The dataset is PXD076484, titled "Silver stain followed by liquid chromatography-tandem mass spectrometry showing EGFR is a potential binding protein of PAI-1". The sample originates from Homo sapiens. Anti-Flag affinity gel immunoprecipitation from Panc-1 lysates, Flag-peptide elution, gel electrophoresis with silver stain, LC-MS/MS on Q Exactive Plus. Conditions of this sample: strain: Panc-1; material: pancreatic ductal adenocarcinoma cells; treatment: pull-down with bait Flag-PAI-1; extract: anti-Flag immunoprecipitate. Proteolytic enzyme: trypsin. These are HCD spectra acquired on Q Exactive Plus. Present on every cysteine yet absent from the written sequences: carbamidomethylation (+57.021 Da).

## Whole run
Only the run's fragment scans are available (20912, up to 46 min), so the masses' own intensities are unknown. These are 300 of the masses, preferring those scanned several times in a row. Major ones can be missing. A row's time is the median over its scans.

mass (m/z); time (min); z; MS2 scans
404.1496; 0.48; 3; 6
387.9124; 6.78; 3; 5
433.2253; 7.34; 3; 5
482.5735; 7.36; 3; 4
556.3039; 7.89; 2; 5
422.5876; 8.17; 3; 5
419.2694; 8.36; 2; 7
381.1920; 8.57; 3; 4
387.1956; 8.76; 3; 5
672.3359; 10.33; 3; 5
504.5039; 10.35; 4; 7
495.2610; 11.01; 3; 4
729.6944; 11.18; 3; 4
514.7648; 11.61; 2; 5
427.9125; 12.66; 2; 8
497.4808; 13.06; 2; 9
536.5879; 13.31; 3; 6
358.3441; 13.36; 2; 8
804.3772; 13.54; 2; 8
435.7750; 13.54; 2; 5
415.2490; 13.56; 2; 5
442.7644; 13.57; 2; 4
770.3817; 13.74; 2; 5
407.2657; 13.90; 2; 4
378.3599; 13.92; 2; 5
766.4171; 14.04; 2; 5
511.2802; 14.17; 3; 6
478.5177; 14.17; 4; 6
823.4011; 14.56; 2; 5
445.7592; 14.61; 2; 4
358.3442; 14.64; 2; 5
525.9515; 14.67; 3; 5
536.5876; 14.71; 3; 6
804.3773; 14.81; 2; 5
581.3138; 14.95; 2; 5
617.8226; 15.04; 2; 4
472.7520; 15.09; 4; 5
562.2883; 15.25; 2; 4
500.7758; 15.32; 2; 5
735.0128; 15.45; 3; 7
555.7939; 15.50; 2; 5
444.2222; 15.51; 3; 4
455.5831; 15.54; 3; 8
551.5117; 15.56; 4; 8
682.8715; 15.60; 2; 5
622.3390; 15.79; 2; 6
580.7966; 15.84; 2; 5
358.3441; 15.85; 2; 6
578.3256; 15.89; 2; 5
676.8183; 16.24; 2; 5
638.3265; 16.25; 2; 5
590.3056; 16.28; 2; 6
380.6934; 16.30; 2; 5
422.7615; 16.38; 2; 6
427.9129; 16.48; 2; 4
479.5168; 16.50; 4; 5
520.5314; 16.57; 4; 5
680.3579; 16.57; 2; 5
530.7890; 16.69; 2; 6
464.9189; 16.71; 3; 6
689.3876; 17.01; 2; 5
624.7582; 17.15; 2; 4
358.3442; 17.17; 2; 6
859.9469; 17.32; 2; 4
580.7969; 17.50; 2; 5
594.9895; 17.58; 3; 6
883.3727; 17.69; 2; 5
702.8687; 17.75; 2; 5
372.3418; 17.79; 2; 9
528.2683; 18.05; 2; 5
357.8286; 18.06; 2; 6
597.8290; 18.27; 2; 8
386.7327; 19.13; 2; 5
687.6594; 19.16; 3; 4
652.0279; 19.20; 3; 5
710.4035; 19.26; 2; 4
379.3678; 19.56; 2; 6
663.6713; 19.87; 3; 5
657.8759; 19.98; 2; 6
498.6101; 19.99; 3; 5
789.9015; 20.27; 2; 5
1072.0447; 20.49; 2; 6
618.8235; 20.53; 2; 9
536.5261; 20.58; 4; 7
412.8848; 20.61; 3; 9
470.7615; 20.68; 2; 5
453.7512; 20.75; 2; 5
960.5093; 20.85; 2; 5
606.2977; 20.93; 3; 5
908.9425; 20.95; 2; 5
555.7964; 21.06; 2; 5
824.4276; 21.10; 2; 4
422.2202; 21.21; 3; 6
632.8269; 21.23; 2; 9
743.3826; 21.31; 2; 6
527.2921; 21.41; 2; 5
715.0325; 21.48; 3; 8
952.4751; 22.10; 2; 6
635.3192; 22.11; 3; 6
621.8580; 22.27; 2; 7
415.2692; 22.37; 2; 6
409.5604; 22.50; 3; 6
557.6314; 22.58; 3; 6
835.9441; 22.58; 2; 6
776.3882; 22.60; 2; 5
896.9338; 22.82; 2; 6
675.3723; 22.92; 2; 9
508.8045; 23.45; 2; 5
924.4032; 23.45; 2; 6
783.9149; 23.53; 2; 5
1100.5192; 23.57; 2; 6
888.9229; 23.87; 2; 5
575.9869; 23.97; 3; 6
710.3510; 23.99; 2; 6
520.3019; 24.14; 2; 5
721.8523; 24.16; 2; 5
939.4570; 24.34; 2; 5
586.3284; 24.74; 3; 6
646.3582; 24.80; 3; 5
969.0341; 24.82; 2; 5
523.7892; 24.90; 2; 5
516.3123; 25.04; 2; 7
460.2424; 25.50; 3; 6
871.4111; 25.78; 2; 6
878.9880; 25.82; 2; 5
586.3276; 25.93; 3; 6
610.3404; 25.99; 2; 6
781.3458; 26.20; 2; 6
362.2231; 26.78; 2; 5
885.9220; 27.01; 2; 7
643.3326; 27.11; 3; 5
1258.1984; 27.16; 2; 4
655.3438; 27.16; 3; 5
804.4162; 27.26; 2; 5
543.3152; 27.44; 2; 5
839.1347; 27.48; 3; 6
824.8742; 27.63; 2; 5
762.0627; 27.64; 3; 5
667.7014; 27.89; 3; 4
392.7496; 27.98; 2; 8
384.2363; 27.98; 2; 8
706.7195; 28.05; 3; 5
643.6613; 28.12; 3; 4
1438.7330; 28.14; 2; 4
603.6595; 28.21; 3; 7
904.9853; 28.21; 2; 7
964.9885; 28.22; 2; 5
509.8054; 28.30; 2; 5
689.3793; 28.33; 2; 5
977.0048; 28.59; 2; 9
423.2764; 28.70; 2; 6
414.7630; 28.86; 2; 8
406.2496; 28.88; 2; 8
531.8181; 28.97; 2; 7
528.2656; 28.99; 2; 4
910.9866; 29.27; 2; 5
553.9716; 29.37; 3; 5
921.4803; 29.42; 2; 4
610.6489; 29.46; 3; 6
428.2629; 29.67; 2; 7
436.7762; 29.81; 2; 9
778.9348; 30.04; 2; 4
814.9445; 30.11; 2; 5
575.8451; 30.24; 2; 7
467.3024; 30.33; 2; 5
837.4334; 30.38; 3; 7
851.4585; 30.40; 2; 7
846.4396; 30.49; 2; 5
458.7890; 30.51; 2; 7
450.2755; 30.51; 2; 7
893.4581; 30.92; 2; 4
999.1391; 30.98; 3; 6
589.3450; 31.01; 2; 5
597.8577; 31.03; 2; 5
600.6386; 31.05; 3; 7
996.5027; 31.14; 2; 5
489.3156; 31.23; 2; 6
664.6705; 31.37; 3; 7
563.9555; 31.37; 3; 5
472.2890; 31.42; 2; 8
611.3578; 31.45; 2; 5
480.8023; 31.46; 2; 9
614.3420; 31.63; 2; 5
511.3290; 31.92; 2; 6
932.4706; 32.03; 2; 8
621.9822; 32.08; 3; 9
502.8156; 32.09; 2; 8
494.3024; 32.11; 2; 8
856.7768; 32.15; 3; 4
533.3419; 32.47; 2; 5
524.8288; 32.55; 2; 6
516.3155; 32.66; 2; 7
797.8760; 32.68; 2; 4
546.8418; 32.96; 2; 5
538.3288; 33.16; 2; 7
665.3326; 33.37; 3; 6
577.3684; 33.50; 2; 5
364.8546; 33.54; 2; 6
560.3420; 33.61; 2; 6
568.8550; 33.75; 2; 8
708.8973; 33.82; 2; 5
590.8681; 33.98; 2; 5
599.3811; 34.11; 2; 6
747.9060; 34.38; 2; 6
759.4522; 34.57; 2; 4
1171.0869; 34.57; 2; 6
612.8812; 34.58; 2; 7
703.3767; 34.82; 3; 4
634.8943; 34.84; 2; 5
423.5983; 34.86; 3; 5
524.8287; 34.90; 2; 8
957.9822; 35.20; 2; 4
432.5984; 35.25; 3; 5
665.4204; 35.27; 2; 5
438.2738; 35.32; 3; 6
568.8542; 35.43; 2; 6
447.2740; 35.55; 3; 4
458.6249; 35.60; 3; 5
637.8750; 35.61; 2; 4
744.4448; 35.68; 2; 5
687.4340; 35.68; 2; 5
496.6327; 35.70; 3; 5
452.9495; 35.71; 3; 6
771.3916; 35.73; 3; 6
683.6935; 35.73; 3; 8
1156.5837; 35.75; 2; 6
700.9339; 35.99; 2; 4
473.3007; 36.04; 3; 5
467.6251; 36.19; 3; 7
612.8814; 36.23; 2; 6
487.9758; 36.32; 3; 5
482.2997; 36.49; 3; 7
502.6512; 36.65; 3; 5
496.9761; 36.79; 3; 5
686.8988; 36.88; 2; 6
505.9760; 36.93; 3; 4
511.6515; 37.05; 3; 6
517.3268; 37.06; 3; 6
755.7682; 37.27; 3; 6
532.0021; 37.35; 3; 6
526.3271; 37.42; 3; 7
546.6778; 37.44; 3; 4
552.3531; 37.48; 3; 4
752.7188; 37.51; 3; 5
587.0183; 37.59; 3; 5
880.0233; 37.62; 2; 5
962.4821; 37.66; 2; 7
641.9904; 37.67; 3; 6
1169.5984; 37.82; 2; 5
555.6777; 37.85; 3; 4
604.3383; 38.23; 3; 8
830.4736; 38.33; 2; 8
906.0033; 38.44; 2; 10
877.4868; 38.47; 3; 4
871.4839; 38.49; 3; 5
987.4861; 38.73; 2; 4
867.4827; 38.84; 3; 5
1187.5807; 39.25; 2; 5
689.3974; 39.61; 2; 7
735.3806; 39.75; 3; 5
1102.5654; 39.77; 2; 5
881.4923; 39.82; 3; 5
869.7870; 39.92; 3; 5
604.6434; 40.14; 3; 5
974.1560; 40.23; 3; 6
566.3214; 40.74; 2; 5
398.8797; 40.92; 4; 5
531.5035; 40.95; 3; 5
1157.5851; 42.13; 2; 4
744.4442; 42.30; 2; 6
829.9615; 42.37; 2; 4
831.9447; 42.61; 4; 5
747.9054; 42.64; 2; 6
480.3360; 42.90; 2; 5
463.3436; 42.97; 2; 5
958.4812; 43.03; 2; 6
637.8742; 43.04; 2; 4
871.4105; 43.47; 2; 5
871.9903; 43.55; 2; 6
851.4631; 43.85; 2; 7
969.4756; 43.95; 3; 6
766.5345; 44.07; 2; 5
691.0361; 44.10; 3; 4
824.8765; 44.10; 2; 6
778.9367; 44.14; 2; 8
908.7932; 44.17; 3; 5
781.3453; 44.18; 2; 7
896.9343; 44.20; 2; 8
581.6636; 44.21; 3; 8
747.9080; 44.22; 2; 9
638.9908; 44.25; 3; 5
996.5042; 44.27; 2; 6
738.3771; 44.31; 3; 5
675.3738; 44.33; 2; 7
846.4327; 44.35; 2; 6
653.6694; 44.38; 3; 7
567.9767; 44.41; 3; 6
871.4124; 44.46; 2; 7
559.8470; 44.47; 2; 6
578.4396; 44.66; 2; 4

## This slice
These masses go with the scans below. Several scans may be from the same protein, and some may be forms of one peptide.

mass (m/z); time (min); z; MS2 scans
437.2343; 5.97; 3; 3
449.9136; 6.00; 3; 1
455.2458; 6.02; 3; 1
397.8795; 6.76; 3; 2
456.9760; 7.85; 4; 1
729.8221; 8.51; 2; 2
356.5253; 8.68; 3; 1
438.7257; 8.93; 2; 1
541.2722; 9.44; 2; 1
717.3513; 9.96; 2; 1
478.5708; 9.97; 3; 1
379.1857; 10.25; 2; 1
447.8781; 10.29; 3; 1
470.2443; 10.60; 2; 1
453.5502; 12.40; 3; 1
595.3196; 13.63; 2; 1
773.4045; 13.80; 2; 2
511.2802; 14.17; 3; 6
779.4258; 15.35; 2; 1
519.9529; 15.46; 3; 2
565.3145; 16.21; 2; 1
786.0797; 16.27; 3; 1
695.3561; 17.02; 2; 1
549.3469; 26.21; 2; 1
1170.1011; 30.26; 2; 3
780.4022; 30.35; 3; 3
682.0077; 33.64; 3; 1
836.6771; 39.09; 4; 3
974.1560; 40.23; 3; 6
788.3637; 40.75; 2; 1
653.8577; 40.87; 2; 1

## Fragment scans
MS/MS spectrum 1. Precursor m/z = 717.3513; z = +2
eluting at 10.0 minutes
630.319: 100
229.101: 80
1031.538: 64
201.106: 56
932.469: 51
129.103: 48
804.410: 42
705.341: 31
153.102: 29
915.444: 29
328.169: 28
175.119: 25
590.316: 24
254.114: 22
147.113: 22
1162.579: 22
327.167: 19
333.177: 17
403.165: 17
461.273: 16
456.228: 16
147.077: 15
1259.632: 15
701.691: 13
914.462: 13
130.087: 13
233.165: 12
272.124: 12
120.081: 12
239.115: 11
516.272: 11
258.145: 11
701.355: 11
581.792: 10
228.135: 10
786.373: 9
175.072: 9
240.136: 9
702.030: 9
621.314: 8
Suggested sequence: SSPMVQVDEKGEK
Posterior probability: 99%
Interpreted peaks:
129.103	y1-H2O
130.087	y1-NH3
147.077	a2
147.113	y1
175.072	b2
201.106	internal PM-CO
228.135	internal VQ
229.101	internal PM
254.114	b3-H2O
258.145	y2-H2O
272.124	b3
328.169	internal PMV
333.177	y3
403.165	b4
456.228	internal PMVQ
461.273	y4
516.272	y9 2+
581.792	y10 2+
590.316	y5
621.314	y11-H2O 2+
630.319	y11 2+
705.341	y6
804.410	y7
914.462	y8-H2O
915.444	y8-NH3
932.469	y8
1031.538	y9
1162.579	y10
1259.632	y11

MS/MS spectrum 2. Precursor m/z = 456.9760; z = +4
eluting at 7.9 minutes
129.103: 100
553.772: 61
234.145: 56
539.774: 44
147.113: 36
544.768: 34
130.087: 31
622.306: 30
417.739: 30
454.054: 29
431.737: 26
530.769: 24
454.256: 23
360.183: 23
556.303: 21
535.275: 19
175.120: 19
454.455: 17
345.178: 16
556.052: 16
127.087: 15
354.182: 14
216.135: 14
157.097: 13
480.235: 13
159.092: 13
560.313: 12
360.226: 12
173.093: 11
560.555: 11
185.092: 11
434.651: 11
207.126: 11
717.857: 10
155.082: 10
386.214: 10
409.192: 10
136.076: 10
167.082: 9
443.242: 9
Suggested sequence: EDDRISRPHPSTAESK
Posterior probability: 90%
Interpreted peaks:
129.103	y1-H2O
130.087	y1-NH3
147.113	y1
173.093	y3-H2O 2+
216.135	y2-H2O
234.145	y2
345.178	y3-H2O
360.183	y7 2+
535.275	y5
544.768	b9-H2O 2+
553.772	b9 2+
622.306	y6

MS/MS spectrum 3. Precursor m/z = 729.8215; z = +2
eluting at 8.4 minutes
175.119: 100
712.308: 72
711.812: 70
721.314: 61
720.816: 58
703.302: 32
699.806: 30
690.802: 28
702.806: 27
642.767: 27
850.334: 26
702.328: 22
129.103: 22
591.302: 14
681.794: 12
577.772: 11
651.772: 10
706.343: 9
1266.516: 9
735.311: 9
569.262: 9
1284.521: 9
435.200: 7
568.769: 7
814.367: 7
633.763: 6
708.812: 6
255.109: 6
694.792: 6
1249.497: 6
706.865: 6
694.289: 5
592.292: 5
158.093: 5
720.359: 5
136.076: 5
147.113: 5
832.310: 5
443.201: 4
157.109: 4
Suggested sequence: GGGDRYEDRYDR
Posterior probability: 90%
Interpreted peaks:
136.076	imm. Y
157.109	y1-H2O
158.093	y1-NH3
175.119	y1
435.200	y3-H2O
443.201	b5
577.772	y8-H2O 2+
591.302	y4-H2O
633.763	b11-H2O 2+
642.767	b11 2+
720.816	p-H2O 2+
721.314	p-NH3 2+
735.311	b7
850.334	b8
1266.516	b11-H2O
1284.521	b11

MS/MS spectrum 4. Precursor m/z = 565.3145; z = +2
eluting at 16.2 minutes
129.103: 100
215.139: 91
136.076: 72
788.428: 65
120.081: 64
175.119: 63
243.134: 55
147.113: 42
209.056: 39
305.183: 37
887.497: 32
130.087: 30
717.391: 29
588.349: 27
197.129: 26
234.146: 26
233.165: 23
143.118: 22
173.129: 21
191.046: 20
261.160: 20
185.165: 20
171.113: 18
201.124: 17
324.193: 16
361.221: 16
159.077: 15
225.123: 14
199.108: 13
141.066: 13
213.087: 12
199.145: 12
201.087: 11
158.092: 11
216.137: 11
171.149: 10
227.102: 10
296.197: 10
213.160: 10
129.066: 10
Suggested sequence: ELVAENLSVR
Posterior probability: 99%
Interpreted peaks:
158.092	y1-NH3
175.119	y1
215.139	a2
225.123	b2-H2O
243.134	b2
324.193	b3-H2O
361.221	y3
588.349	y5
717.391	y6
788.428	y7
887.497	y8

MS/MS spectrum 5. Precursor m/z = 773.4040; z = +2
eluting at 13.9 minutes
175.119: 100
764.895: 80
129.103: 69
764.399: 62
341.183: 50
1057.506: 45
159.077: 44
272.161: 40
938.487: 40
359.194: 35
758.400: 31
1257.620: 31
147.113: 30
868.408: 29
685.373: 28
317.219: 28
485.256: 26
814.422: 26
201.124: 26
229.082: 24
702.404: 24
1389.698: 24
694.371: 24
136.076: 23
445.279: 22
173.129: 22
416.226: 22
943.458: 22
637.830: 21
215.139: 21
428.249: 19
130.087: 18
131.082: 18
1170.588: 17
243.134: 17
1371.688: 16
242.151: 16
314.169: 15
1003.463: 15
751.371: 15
Suggested sequence: SALSLNEESLGNRR
Posterior probability: 90%
Interpreted peaks:
131.082	a2
159.077	b2
173.129	internal LS-CO
175.119	y1
201.124	internal LS
272.161	b3
341.183	b4-H2O
359.194	b4
416.226	y7 2+
428.249	internal LSLN
485.256	y4-NH3
637.830	y11 2+
685.373	y6-NH3
694.371	y12 2+
702.404	y6
764.399	p-H2O 2+
764.895	p-NH3 2+
814.422	y7-NH3
943.458	y8-NH3
1057.506	y9-NH3
1170.588	y10-NH3
1257.620	y11-NH3
1371.688	b13

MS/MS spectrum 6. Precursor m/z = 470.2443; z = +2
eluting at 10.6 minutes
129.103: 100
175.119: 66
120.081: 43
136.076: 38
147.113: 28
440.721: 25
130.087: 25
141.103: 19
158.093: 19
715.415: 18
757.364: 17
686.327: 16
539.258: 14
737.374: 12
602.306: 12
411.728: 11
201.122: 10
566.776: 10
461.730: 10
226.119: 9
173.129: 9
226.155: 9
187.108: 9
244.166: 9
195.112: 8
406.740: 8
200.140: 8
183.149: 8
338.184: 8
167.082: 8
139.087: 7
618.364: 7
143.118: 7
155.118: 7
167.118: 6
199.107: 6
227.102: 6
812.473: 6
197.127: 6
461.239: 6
Suggested sequence: (+26.02)-RAFGSGYR
Posterior probability: 85%
Next best: another sequence or form, 15%
Interpreted peaks:
120.081	imm. F
136.076	imm. Y
158.093	y1-NH3
175.119	y1
338.184	y2
461.239	p-H2O 2+
461.730	p-NH3 2+
539.258	y5
602.306	b6
686.327	y6
757.364	y7

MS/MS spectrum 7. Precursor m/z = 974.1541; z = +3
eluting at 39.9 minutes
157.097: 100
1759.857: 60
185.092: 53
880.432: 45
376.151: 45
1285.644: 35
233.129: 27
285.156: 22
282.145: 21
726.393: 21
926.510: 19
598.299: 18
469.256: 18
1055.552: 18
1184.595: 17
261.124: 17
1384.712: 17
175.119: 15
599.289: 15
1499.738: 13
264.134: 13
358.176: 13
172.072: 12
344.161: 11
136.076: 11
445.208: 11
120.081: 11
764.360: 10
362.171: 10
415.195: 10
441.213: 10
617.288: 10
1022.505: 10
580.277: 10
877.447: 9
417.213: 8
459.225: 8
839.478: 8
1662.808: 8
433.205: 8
Suggested sequence: SPPYTAFLGNLPYDVTEESIKEFFR
Posterior probability: 99%
Interpreted peaks:
120.081	imm. F
136.076	imm. Y
157.097	a2
172.072	internal GN
175.119	y1
185.092	b2
233.129	internal PY-CO
261.124	internal PY
264.134	b3-H2O
282.145	b3
285.156	internal LGN
344.161	internal PYT-H2O
358.176	internal PPY
362.171	internal PYT
376.151	internal PYD
417.213	a4
445.208	b4
459.225	internal PPYT
469.256	y3
580.277	internal PYTAF
598.299	y4
599.289	b6-H2O
617.288	b6
726.393	y5
764.360	b7
839.478	y6
877.447	b8
880.432	y14 2+
926.510	y7
1022.505	y17 2+
1055.552	y8
1184.595	y9
1285.644	y10
1384.712	y11
1499.738	y12
1662.808	y13
1759.857	y14

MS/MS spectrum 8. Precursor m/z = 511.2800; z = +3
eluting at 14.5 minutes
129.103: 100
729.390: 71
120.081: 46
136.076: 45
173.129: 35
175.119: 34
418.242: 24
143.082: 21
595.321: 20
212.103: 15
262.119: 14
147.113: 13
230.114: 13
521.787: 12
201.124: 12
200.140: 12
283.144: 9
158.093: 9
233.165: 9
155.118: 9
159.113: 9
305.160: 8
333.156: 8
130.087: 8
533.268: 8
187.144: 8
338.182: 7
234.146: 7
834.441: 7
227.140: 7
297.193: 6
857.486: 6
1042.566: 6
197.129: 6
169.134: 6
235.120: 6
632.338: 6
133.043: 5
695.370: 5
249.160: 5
Suggested sequence: AASIFGGAKPVDTAAR
Posterior probability: 99%
Interpreted peaks:
120.081	imm. F
143.082	b2
158.093	y1-NH3
169.134	internal PV-CO
173.129	internal SI-CO
175.119	y1
197.129	internal PV
200.140	internal AK
201.124	internal SI
212.103	b3-H2O
230.114	b3
262.119	internal FGG
297.193	internal AKP
333.156	internal FGGA
418.242	y4
521.787	y11 2+
533.268	y5
595.321	y12 2+
632.338	y6
729.390	y7
857.486	y8
1042.566	y11

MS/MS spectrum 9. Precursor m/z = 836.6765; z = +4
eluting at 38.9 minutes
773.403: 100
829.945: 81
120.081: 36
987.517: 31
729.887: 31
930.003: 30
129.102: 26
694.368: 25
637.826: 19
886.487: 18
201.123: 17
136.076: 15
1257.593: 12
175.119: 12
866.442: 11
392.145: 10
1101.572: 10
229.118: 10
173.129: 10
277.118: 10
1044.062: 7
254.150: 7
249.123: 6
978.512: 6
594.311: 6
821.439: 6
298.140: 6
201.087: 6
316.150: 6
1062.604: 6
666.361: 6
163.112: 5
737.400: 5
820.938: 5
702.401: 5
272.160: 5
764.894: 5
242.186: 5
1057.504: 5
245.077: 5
Against scan 5, this peptide measures about 1797.88 Da heavier. Recurring here: scan 5's y1, y6, y11 2+ and y12 2+.
Suggested sequence: LKGFGYAEFEDLDSLLSALSLNEESLGNRR
Posterior probability: 99%
Interpreted peaks:
120.081	imm. F
136.076	imm. Y
173.129	internal SL-CO
175.119	y1
201.087	internal AE
201.123	internal SL
229.118	internal DL
242.186	b2
245.077	internal ED
249.123	internal EF-CO
254.150	internal LSA-H2O
272.160	internal LSA
277.118	internal EF
298.140	internal LDS-H2O
316.150	internal LDS
392.145	internal FED
594.311	y10 2+
637.826	y11 2+
666.361	b6
694.368	y12 2+
702.401	y6
729.887	y13 2+
737.400	b7
764.894	y14-NH3 2+
773.403	y14 2+
820.938	y15-H2O 2+
821.439	y15-NH3 2+
829.945	y15 2+
866.442	b8
886.487	y16 2+
930.003	y17 2+
978.512	y18-H2O 2+
987.517	y18 2+
1044.062	y19 2+
1057.504	y9-NH3
1101.572	y20 2+

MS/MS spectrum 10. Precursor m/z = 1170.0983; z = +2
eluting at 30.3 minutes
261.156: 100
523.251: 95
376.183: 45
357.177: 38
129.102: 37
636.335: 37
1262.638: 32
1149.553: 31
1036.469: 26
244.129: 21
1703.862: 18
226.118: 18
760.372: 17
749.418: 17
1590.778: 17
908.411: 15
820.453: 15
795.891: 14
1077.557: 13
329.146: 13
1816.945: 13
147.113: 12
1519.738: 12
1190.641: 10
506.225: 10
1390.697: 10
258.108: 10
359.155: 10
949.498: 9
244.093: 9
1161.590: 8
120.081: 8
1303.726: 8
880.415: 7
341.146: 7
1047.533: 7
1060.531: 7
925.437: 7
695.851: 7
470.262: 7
Suggested sequence: IDQLEGDHQLIQEALIFDNK
Posterior probability: 99%
Interpreted peaks:
120.081	imm. F
129.102	y1-H2O
147.113	y1
244.093	internal DQ
244.129	y2-NH3
258.108	internal QE
261.156	y2
329.146	internal QEA
357.177	b3
359.155	y3-NH3
376.183	y3
470.262	b4
506.225	y4-NH3
523.251	y4
636.335	y5
695.851	b12 2+
749.418	y6
760.372	b13 2+
795.891	b14 2+
820.453	y7
880.415	a8
908.411	b8
949.498	y8
1036.469	b9
1047.533	y18-NH3 2+
1060.531	y9-NH3
1077.557	y9
1149.553	b10
1161.590	p-NH3 2+
1190.641	y10
1262.638	b11
1303.726	y11
1390.697	b12
1519.738	b13
1590.778	b14
1703.862	b15
1816.945	b16

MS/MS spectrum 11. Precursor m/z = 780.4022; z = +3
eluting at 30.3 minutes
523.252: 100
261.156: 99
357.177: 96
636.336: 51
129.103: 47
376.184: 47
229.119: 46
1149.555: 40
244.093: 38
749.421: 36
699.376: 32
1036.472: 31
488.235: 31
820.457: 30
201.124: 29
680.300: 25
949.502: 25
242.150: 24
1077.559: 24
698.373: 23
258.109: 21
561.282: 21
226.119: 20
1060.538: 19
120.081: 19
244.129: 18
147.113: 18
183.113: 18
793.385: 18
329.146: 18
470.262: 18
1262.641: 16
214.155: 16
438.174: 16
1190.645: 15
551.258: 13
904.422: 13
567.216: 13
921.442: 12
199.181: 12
Same neutral mass as scan 10, in a different charge state and at about the same time. Recurring here: that scan's y3, y4, y5, y6, y7, y8, y9 and y10.
Suggested sequence: IDQLEGDHQLIQEALIFDNK
Posterior probability: 99%
Interpreted peaks:
120.081	imm. F
129.103	y1-H2O
147.113	y1
201.124	a2
214.155	internal QL-CO
229.119	b2
242.150	internal QL
244.093	internal DQ
244.129	y2-NH3
258.109	internal QE
261.156	y2
329.146	internal QEA
357.177	b3
376.184	y3
438.174	internal GDHQ
470.262	b4
523.252	y4
636.336	y5
749.421	y6
820.457	y7
949.502	y8
1036.472	b9
1060.538	y9-NH3
1077.559	y9
1149.555	b10
1190.645	y10
1262.641	b11

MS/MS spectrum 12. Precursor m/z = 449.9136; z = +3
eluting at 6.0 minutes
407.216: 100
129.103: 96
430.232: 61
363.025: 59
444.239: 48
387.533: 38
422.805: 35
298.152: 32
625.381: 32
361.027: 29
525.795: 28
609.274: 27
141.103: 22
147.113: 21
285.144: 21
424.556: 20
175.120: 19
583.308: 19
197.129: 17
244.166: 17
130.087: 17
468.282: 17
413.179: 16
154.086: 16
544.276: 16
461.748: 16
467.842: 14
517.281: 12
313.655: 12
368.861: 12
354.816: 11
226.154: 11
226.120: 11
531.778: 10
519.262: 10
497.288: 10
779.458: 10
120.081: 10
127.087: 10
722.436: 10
Suggested sequence: (+26.02)-RDDRGPPQRPK
Posterior probability: 85%
Next best: another sequence or form, 15%
Interpreted peaks:
129.103	y1-H2O
130.087	y1-NH3
147.113	y1
226.154	y2-H2O
244.166	y2
285.144	b4 2+
298.152	b2
313.655	b5 2+
413.179	b3
444.239	p-NH3 3+
468.282	y8 2+
517.281	y9-NH3 2+
525.795	y9 2+
544.276	b9-NH3 2+
583.308	y10 2+
609.274	b5-NH3
625.381	y5
722.436	y6
779.458	y7

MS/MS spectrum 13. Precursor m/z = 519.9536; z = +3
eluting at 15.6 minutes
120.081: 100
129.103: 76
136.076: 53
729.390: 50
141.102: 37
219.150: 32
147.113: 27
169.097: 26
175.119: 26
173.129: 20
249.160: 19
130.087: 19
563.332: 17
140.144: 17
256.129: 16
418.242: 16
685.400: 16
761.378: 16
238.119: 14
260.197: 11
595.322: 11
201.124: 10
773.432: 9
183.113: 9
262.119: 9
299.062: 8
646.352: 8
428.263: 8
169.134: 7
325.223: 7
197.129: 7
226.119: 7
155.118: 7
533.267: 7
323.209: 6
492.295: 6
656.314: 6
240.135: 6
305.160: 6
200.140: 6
Suggested sequence: (+26.02)-AASIFGGAKPVDTAAR
Posterior probability: 35%
Next best: another sequence or form, 65%
Interpreted peaks:
120.081	imm. F
141.102	a2
169.097	b2
175.119	y1
238.119	b3-H2O
256.129	b3
262.119	internal FGG
325.223	internal KPV
418.242	y4
533.267	y5
595.322	y12 2+
729.390	y7

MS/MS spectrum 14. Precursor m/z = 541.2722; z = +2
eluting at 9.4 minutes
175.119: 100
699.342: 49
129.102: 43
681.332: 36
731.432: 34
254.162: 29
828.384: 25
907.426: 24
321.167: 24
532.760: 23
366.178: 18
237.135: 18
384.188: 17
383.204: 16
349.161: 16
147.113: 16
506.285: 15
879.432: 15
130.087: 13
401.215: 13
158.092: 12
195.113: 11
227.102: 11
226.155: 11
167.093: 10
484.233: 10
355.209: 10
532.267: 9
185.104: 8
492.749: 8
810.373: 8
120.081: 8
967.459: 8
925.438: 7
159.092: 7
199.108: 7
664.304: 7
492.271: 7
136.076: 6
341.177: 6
Suggested sequence: PREPSNPER
Posterior probability: 99%
Interpreted peaks:
158.092	y1-NH3
175.119	y1
199.108	internal EP-CO
227.102	internal EP
237.135	b2-NH3
254.162	b2
355.209	a3
366.178	b3-NH3
383.204	b3
384.188	y3-NH3
401.215	y3
484.233	y8-NH3 2+
492.749	y8 2+
532.267	p-H2O 2+
532.760	p-NH3 2+
664.304	b6-NH3
681.332	b6
699.342	y6
810.373	y7-H2O
828.384	y7
879.432	a8
907.426	b8
967.459	y8-NH3

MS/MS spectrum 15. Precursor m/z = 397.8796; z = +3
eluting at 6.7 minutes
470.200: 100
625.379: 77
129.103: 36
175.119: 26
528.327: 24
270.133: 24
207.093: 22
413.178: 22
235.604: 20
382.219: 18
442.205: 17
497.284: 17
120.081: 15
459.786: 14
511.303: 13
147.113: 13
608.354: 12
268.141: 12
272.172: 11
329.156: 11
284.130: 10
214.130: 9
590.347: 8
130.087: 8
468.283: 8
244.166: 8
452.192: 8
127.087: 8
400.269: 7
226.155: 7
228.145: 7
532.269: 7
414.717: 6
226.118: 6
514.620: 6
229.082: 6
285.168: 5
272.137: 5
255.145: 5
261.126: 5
Compared with scan 12, the neutral mass is about 156.10 Da lighter. Shared peaks include scan 12's y1, y2, y5 and y8 2+. Shifted by that mass, divided by the ion's charge: scan 12's b4 2+ to 207.093 (b3 2+ here), b5 2+ to 235.604 (b4 2+ here).
Suggested sequence: (+26.02)-DDRGPPQRPK
Posterior probability: 90%
Interpreted peaks:
129.103	y1-H2O
130.087	y1-NH3
147.113	y1
207.093	b3 2+
214.130	internal RG
226.118	internal PQ
226.155	y2-H2O
229.082	a2
235.604	b4 2+
244.166	y2
272.137	internal DR
284.130	b5 2+
285.168	internal QR
329.156	internal DRG
382.219	internal PQR
400.269	y3
413.178	b3
442.205	a4
452.192	b4-H2O
468.283	y8 2+
470.200	b4
511.303	y4-NH3
528.327	y4
608.354	y5-NH3
625.379	y5

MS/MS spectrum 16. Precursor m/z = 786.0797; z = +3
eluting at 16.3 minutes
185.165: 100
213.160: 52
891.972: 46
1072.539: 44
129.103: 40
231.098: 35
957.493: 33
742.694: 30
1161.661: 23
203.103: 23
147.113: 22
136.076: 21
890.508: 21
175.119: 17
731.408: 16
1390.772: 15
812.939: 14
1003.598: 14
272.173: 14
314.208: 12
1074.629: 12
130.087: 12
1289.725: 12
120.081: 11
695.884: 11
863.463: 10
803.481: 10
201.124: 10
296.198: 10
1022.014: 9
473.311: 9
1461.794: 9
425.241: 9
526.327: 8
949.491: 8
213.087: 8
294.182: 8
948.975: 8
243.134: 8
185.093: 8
Suggested sequence: LVTEMGTYATQSALSSSRPTKK
Posterior probability: 99%
Interpreted peaks:
129.103	y1-H2O
130.087	y1-NH3
136.076	imm. Y
147.113	y1
185.165	a2
201.124	internal VT
203.103	internal TE-CO
213.087	internal TE-H2O
213.160	b2
231.098	internal TE
296.198	b3-H2O
314.208	b3
425.241	b4-H2O
473.311	y4
695.884	y13 2+
731.408	y14 2+
803.481	y7
812.939	y15 2+
863.463	y16 2+
890.508	y8
891.972	y17 2+
948.975	y18-NH3 2+
957.493	y18 2+
1003.598	y9
1022.014	y19 2+
1072.539	y20 2+
1074.629	y10
1161.661	y11
1289.725	y12
1390.772	y13
1461.794	y14

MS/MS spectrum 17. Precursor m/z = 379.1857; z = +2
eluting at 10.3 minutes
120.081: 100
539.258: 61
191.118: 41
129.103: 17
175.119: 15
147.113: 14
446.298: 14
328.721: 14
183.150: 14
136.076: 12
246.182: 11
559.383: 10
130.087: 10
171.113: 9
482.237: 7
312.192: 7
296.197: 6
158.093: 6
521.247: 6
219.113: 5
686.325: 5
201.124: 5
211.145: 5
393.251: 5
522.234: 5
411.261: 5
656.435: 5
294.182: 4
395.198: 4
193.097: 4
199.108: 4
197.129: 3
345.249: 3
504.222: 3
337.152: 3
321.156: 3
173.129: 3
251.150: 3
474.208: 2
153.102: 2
Against scan 6, the neutral mass is about 182.12 Da lighter. Shared peaks include scan 6's y1, y5 and y6.
Suggested sequence: AFGSGYR
Posterior probability: 99%
Interpreted peaks:
120.081	imm. F
136.076	imm. Y
158.093	y1-NH3
175.119	y1
191.118	a2
219.113	b2
321.156	y2-NH3
482.237	y4
521.247	y5-H2O
522.234	y5-NH3
539.258	y5
686.325	y6
Further peaks fit a co-eluting peptide: TPITVVK, 2+, precursor 379.24. Ions: y1 147.113, b2 199.108, y2 246.182, b3 312.192, y3 345.249, y4 446.298, y5 559.383, y6 656.435

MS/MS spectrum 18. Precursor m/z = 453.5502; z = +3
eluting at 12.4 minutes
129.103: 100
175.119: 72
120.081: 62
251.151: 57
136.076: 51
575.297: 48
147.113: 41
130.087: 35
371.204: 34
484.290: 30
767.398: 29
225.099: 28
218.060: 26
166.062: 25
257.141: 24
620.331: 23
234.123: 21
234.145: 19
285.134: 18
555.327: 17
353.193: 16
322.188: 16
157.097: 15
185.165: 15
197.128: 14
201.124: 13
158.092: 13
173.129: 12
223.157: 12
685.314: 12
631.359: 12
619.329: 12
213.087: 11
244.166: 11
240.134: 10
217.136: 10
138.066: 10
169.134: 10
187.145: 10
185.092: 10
Suggested sequence: none found

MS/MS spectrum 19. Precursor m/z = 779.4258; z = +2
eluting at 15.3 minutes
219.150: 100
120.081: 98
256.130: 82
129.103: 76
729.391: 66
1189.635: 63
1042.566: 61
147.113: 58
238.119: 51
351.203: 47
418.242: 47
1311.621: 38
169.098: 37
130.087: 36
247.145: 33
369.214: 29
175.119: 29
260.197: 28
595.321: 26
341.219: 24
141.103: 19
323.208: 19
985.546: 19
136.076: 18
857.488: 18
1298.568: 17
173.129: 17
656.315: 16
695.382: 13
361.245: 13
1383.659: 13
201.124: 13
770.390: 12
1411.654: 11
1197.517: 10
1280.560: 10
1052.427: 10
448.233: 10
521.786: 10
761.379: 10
Relative to scan 8, the neutral mass is about 26.02 Da heavier. Shared peaks include that scan's y1, y4, y7, y8, y11, y11 2+ and y12 2+. Moved by the same mass: scan 8's b2 to 169.098, b3 to 256.130.
Suggested sequence: (+26.02)-AASIFGGAKPVDTAAR
Posterior probability: 85%
Next best: another sequence or form, 15%
Interpreted peaks:
120.081	imm. F
141.103	a2
169.098	b2
173.129	internal SI-CO
175.119	y1
201.124	internal SI
238.119	b3-H2O
256.130	b3
341.219	a4
351.203	b4-H2O
369.214	b4
418.242	y4
521.786	y11 2+
595.321	y12 2+
695.382	y14 2+
729.391	y7
857.488	y8
985.546	y10
1042.566	y11
1189.635	y12

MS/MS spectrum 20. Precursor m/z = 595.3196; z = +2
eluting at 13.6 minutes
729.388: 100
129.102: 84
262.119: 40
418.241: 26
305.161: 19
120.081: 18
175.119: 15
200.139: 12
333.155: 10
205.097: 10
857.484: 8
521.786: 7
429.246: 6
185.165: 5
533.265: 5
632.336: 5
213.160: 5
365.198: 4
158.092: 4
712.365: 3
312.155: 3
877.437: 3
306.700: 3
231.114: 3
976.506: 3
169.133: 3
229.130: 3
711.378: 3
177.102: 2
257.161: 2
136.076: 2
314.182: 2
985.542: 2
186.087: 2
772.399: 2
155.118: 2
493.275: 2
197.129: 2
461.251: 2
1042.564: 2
Against scan 8, the neutral mass is about 342.19 Da lighter. Recurring here: that scan's y1, y4, y5, y6, y7, y8, y11 and y11 2+.
Suggested sequence: FGGAKPVDTAAR
Posterior probability: 99%
Interpreted peaks:
120.081	imm. F
158.092	y1-NH3
169.133	internal PV-CO
175.119	y1
177.102	a2
186.087	internal GGA
197.129	internal PV
200.139	internal AK
205.097	b2
229.130	y2-NH3
257.161	internal GAK
262.119	b3
305.161	a4
312.155	internal PVD
314.182	internal GGAK
333.155	b4
365.198	y7 2+
418.241	y4
429.246	y8 2+
461.251	b5
493.275	y10 2+
521.786	y11 2+
533.265	y5
632.336	y6
711.378	y7-H2O
712.365	y7-NH3
729.388	y7
772.399	b8
857.484	y8
985.542	y10
1042.564	y11

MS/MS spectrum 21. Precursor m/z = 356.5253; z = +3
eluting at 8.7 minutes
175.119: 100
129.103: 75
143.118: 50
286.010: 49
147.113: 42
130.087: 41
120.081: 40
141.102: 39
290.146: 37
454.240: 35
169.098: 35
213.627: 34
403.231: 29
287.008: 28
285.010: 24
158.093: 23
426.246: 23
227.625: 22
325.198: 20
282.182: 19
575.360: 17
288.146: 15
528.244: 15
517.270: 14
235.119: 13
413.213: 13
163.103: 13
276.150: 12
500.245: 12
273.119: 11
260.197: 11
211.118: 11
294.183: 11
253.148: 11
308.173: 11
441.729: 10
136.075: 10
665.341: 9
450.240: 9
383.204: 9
Suggested sequence: (+26.02)-AAREPNIDR
Posterior probability: 90%
Interpreted peaks:
141.102	a2
158.093	y1-NH3
163.103	b3 2+
169.098	b2
175.119	y1
227.625	b4 2+
273.119	y2-NH3
276.150	b5 2+
290.146	y2
308.173	b3-NH3
325.198	b3
383.204	internal REP
403.231	y3
426.246	a4
441.729	y7-NH3 2+
450.240	y7 2+
454.240	b4
500.245	y4-NH3
517.270	y4
665.341	b6

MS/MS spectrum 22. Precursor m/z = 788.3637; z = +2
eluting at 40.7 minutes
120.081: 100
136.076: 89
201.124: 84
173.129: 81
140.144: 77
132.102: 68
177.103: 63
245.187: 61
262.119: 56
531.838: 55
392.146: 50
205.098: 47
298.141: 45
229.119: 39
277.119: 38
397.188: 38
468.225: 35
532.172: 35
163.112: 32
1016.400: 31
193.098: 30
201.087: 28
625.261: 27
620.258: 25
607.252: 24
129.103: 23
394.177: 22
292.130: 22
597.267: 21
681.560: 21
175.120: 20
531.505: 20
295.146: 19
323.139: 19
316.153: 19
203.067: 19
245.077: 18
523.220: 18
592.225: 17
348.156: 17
Suggested sequence: GFGYAEFEDLDSLL
Posterior probability: 85%
Next best: another sequence or form, 15%
Interpreted peaks:
120.081	imm. F
132.102	y1
136.076	imm. Y
177.103	a2
205.098	b2
245.187	y2
262.119	b3
292.130	internal GYA
298.141	internal LDS-H2O
316.153	internal LDS
348.156	internal AEF
392.146	internal FED
597.267	a6
607.252	b6-H2O
625.261	b6
1016.400	b9

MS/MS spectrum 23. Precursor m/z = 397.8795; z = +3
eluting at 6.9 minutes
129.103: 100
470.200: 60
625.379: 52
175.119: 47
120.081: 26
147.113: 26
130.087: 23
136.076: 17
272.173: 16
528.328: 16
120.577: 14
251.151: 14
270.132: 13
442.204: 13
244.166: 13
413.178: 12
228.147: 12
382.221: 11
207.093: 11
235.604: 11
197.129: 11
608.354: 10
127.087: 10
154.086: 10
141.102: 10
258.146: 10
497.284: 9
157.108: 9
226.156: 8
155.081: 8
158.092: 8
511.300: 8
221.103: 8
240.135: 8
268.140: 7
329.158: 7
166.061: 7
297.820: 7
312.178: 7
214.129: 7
Same precursor as scan 15 and at about the same time. The peaks in common include that scan's b3, b3 2+, b4, b4 2+, y1, y2, y4 and y5.
Suggested sequence: (+26.02)-DDRGPPQRPK
Posterior probability: 90%
Interpreted peaks:
129.103	y1-H2O
130.087	y1-NH3
147.113	y1
207.093	b3 2+
226.156	y2-H2O
235.604	b4 2+
244.166	y2
329.158	internal DRG
382.221	internal PQR
413.178	b3
442.204	a4
470.200	b4
511.300	y4-NH3
528.328	y4
608.354	y5-NH3
625.379	y5

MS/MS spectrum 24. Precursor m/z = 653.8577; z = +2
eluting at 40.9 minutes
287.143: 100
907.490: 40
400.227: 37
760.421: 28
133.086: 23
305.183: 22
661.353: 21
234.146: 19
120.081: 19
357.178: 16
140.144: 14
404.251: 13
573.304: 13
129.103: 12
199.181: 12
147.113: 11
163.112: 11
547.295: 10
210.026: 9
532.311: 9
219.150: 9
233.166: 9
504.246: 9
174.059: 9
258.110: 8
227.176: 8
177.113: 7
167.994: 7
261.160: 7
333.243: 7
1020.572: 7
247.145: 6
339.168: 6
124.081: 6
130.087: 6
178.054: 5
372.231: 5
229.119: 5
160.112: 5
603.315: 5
Suggested sequence: (+42.01)-MLLFVEQVASK
Posterior probability: 99%
Interpreted peaks:
120.081	imm. F
129.103	y1-H2O
130.087	y1-NH3
147.113	y1
174.059	b1
199.181	internal LL-CO
219.150	internal FV-CO
227.176	internal LL
229.119	internal VE
233.166	internal LF-CO
234.146	y2
247.145	internal FV
258.110	internal EQ
261.160	internal LF
287.143	b2
305.183	y3
339.168	internal VEQ-H2O
357.178	internal VEQ
372.231	a3
400.227	b3
404.251	y4
504.246	internal FVEQ
532.311	y5
547.295	b4
661.353	y6
760.421	y7
907.490	y8
1020.572	y9

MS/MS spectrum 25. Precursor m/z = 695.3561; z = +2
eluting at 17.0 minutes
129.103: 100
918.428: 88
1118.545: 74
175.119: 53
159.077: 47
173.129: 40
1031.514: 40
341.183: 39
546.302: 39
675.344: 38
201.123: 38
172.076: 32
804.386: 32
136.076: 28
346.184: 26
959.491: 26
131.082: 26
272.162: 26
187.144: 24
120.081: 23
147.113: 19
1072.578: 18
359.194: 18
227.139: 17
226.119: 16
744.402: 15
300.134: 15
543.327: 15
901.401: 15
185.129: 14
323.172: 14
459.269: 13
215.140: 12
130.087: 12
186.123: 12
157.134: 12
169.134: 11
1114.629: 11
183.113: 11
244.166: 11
Relative to scan 5, the neutral mass is about 156.10 Da lighter. The peaks in common include scan 5's b2, b3, b4 and y1. Shifted by that mass: that scan's y6 to 546.302 (y5 here).
Suggested sequence: SALSLNEESLGNR
Posterior probability: 99%
Interpreted peaks:
131.082	a2
157.134	internal AL-CO
159.077	b2
173.129	internal LS-CO
175.119	y1
183.113	internal LS-H2O
185.129	internal AL
201.123	internal LS
244.166	a3
272.162	b3
341.183	b4-H2O
346.184	y3
359.194	b4
459.269	y4
546.302	y5
675.344	y6
804.386	y7
901.401	y8-NH3
918.428	y8
1031.514	y9
1118.545	y10

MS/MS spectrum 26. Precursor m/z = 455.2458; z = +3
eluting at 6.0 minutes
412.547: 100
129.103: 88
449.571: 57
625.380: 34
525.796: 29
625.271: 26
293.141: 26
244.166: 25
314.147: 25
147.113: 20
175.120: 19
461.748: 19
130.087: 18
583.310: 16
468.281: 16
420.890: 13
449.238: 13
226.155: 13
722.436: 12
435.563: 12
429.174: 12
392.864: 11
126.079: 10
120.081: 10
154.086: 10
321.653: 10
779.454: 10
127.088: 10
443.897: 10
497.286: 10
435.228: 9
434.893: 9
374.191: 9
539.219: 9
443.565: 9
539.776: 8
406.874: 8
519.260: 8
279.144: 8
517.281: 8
Against scan 12, the neutral mass is about 16.00 Da heavier. The peaks in common include scan 12's y1, y2, y5, y6, y7, y8 2+, y9 2+ and y10 2+. Moved by the same mass, divided by the ion's charge: that scan's b2 to 314.147, b3 to 429.174, b4 2+ to 293.141, b5 2+ to 321.653.
Suggested sequence: (+42.01)-RDDRGPPQRPK
Posterior probability: 90%
Interpreted peaks:
129.103	y1-H2O
130.087	y1-NH3
147.113	y1
226.155	y2-H2O
244.166	y2
293.141	b4 2+
314.147	b2
321.653	b5 2+
429.174	b3
449.238	p-H2O 3+
449.571	p-NH3 3+
468.281	y8 2+
517.281	y9-NH3 2+
525.796	y9 2+
583.310	y10 2+
625.271	b5-NH3
625.380	y5
722.436	y6
779.454	y7

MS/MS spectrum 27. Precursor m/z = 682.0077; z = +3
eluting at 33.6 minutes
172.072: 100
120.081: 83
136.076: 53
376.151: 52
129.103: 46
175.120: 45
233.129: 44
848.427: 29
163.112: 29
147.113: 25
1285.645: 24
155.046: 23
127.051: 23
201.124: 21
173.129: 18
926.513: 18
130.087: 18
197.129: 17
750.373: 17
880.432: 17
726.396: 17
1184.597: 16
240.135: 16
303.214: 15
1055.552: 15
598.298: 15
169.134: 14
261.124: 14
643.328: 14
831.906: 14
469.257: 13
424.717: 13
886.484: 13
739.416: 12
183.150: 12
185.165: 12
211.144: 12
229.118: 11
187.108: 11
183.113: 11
Against scan 7, this peptide measures about 876.44 Da lighter. The peaks in common include scan 7's y3, y4, y5, y7, y8, y9, y10 and y14 2+.
Suggested sequence: GNLPYDVTEESIKEFFR
Posterior probability: 99%
Interpreted peaks:
120.081	imm. F
136.076	imm. Y
155.046	b2-NH3
172.072	b2
173.129	internal VT-CO
175.120	y1
183.113	internal VT-H2O
183.150	internal LP-CO
201.124	internal VT
211.144	internal LP
233.129	internal PY-CO
261.124	internal PY
376.151	internal PYD
469.257	y3
598.298	y4
643.328	y10 2+
726.396	y5
750.373	y12 2+
831.906	y13 2+
880.432	y14 2+
926.513	y7
1055.552	y8
1184.597	y9
1285.645	y10

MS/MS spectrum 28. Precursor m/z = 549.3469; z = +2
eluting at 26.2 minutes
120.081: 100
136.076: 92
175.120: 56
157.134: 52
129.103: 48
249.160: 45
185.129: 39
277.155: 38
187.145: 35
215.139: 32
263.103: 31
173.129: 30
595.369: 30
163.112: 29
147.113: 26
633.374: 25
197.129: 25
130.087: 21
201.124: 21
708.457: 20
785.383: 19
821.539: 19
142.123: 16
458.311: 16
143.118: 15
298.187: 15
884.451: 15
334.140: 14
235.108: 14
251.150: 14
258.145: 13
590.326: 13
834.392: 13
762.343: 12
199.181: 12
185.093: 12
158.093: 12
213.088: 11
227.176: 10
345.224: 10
Suggested sequence: YLLLHLLGR
Posterior probability: 99%
Interpreted peaks:
136.076	imm. Y
158.093	y1-NH3
175.120	y1
249.160	a2
277.155	b2
298.187	y5 2+
345.224	y3
458.311	y4
595.369	y5
708.457	y6
821.539	y7

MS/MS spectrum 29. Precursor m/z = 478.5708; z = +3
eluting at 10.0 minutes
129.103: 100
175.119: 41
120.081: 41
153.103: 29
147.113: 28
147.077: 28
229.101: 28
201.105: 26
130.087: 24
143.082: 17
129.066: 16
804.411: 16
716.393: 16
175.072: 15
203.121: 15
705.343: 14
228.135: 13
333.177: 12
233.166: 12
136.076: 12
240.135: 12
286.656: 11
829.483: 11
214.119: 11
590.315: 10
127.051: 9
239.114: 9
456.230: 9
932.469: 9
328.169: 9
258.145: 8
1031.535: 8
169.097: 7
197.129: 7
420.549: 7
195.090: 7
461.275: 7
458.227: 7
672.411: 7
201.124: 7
Same neutral mass as scan 1, at another charge and at about the same time. Shared peaks include scan 1's y1, y3, y4, y5, y6, y7, y8 and y9.
Suggested sequence: SSPMVQVDEKGEK
Posterior probability: 99%
Interpreted peaks:
129.103	y1-H2O
130.087	y1-NH3
147.077	a2
147.113	y1
175.072	b2
258.145	y2-H2O
286.656	y5-H2O 2+
328.169	internal PMV
333.177	y3
420.549	y11 3+
456.230	internal PMVQ
458.227	y8-NH3 2+
461.275	y4
590.315	y5
705.343	y6
804.411	y7
932.469	y8
1031.535	y9

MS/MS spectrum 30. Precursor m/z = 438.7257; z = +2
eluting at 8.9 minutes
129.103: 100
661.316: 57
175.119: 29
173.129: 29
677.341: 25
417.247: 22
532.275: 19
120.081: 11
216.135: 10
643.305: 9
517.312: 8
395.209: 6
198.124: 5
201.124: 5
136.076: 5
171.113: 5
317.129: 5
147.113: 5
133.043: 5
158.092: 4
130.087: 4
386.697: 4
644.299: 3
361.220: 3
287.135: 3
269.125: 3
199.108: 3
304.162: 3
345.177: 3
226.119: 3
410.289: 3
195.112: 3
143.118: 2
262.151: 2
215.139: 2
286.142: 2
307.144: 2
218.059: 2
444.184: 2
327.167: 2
Suggested sequence: SKSPDAGSK
Posterior probability: 98%
Interpreted peaks:
129.103	y1-H2O
130.087	y1-NH3
147.113	y1
198.124	b2-H2O
199.108	b2-NH3
216.135	b2
286.142	b3-NH3
345.177	y4-NH3
386.697	y8-NH3 2+
395.209	y8 2+
643.305	b7
661.316	y7

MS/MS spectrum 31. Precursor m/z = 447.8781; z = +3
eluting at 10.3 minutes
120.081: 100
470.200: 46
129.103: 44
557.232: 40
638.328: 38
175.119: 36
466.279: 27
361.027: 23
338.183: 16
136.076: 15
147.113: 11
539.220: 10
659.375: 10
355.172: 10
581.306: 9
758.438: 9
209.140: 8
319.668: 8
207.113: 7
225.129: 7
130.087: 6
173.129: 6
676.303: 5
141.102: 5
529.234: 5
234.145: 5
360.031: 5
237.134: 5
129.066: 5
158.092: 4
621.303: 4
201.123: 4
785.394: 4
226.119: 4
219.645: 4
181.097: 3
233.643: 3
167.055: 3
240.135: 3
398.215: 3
Suggested sequence: (+26.02)-RGDDSFGDKYR
Posterior probability: 85%
Next best: another sequence or form, 15%
Interpreted peaks:
120.081	imm. F
136.076	imm. Y
158.092	y1-NH3
175.119	y1
225.129	y3-NH3 2+
233.643	y3 2+
319.668	y5 2+
338.183	y2
355.172	b3
466.279	y3
470.200	b4
529.234	a5
539.220	b5-H2O
557.232	b5
581.306	y4
621.303	y5-NH3
638.328	y5
785.394	y6

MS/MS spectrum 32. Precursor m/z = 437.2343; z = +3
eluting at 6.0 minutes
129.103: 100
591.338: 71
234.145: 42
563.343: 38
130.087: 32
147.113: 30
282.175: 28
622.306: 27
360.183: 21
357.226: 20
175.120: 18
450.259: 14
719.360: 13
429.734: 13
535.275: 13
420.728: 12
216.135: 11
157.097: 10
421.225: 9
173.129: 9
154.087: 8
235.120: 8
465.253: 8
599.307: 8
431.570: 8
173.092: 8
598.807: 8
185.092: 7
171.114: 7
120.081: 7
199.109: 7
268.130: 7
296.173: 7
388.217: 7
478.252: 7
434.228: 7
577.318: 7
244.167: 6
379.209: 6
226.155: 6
Relative to scan 2, the neutral mass is about 515.19 Da lighter. Recurring here: that scan's y1, y2, y5, y6 and y7 2+. Moved by the same mass, divided by the ion's charge: that scan's b9 2+ to 296.173 (b5 2+ here).
Suggested sequence: ISRPHPSTAESK
Posterior probability: 99%
Interpreted peaks:
129.103	y1-H2O
130.087	y1-NH3
147.113	y1
157.097	internal PS-CO
173.092	y3-H2O 2+
173.129	a2
185.092	internal PS
216.135	y2-H2O
234.145	y2
235.120	internal PH
296.173	b5 2+
357.226	b3
360.183	y7 2+
379.209	b7-H2O 2+
388.217	b7 2+
429.734	b8-H2O 2+
434.228	y4
465.253	b9-H2O 2+
478.252	internal SRPH
535.275	y5
563.343	a5
591.338	b5
598.807	y11 2+
599.307	y11 2+ iso1
622.306	y6
719.360	y7

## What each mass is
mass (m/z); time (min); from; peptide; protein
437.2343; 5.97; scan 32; ISRPHPSTAESK; LARP4
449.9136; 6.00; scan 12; (+26.02)-RDDRGPPQRPK; EIF4B
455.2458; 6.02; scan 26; (+42.01)-RDDRGPPQRPK; EIF4B
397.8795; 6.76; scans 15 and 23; (+26.02)-DDRGPPQRPK; EIF4B
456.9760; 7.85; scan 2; EDDRISRPHPSTAESK; LARP4
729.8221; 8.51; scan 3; GGGDRYEDRYDR; EIF4B
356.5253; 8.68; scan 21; (+26.02)-AAREPNIDR; EIF4B
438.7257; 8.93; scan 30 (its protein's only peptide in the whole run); SKSPDAGSK; SALL4 (rests on one peptide)
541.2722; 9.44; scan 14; PREPSNPER; EIF4B
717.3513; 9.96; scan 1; SSPMVQVDEKGEK; LARP4
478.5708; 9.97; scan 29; SSPMVQVDEKGEK; LARP4
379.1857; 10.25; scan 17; AFGSGYR; EIF4B
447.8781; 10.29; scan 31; (+26.02)-RGDDSFGDKYR; EIF4B
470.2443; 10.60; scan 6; (+26.02)-RAFGSGYR; EIF4B
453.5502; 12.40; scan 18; not assigned; -
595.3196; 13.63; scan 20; FGGAKPVDTAAR; EIF4B
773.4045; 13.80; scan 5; SALSLNEESLGNRR; EIF4B
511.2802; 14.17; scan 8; AASIFGGAKPVDTAAR; EIF4B
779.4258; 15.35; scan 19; (+26.02)-AASIFGGAKPVDTAAR; EIF4B
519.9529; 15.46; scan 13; (+26.02)-AASIFGGAKPVDTAAR (only a guess); EIF4B, if the peptide is right
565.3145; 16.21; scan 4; ELVAENLSVR; TRIP10
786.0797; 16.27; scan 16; LVTEMGTYATQSALSSSRPTKK; COPB1
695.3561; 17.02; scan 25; SALSLNEESLGNR; EIF4B
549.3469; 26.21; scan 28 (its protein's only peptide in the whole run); YLLLHLLGR; TLK1 (or a close relative) (rests on one peptide)
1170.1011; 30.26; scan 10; IDQLEGDHQLIQEALIFDNK; ACTN1
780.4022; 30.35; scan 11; IDQLEGDHQLIQEALIFDNK; ACTN1
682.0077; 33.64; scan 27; GNLPYDVTEESIKEFFR; EIF4B
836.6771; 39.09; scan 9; LKGFGYAEFEDLDSLLSALSLNEESLGNRR; EIF4B
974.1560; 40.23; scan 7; SPPYTAFLGNLPYDVTEESIKEFFR; EIF4B
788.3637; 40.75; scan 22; GFGYAEFEDLDSLL; EIF4B
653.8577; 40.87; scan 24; (+42.01)-MLLFVEQVASK; LARP4

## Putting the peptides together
- Scans 1, 2, 24, 29 and 32: 4 peptides of La-related protein 4 (LARP4, Q71RC2). These scans cover residues 1-11, 179-191 and 456-471 of its 724 residues.
- Scans 3, 5, 6, 7, 8, 9, 12, 14, 15, 17, 19, 20, 21, 22, 23, 25, 26, 27 and 31: 16 peptides of Eukaryotic translation initiation factor 4B (EIF4B, P23588). These scans cover residues 79-87, 93-117, 127-165, 215-225, 279-286, 293-304, 323-333 and 357-372 of its 611 residues. Scan 13 may belong here too.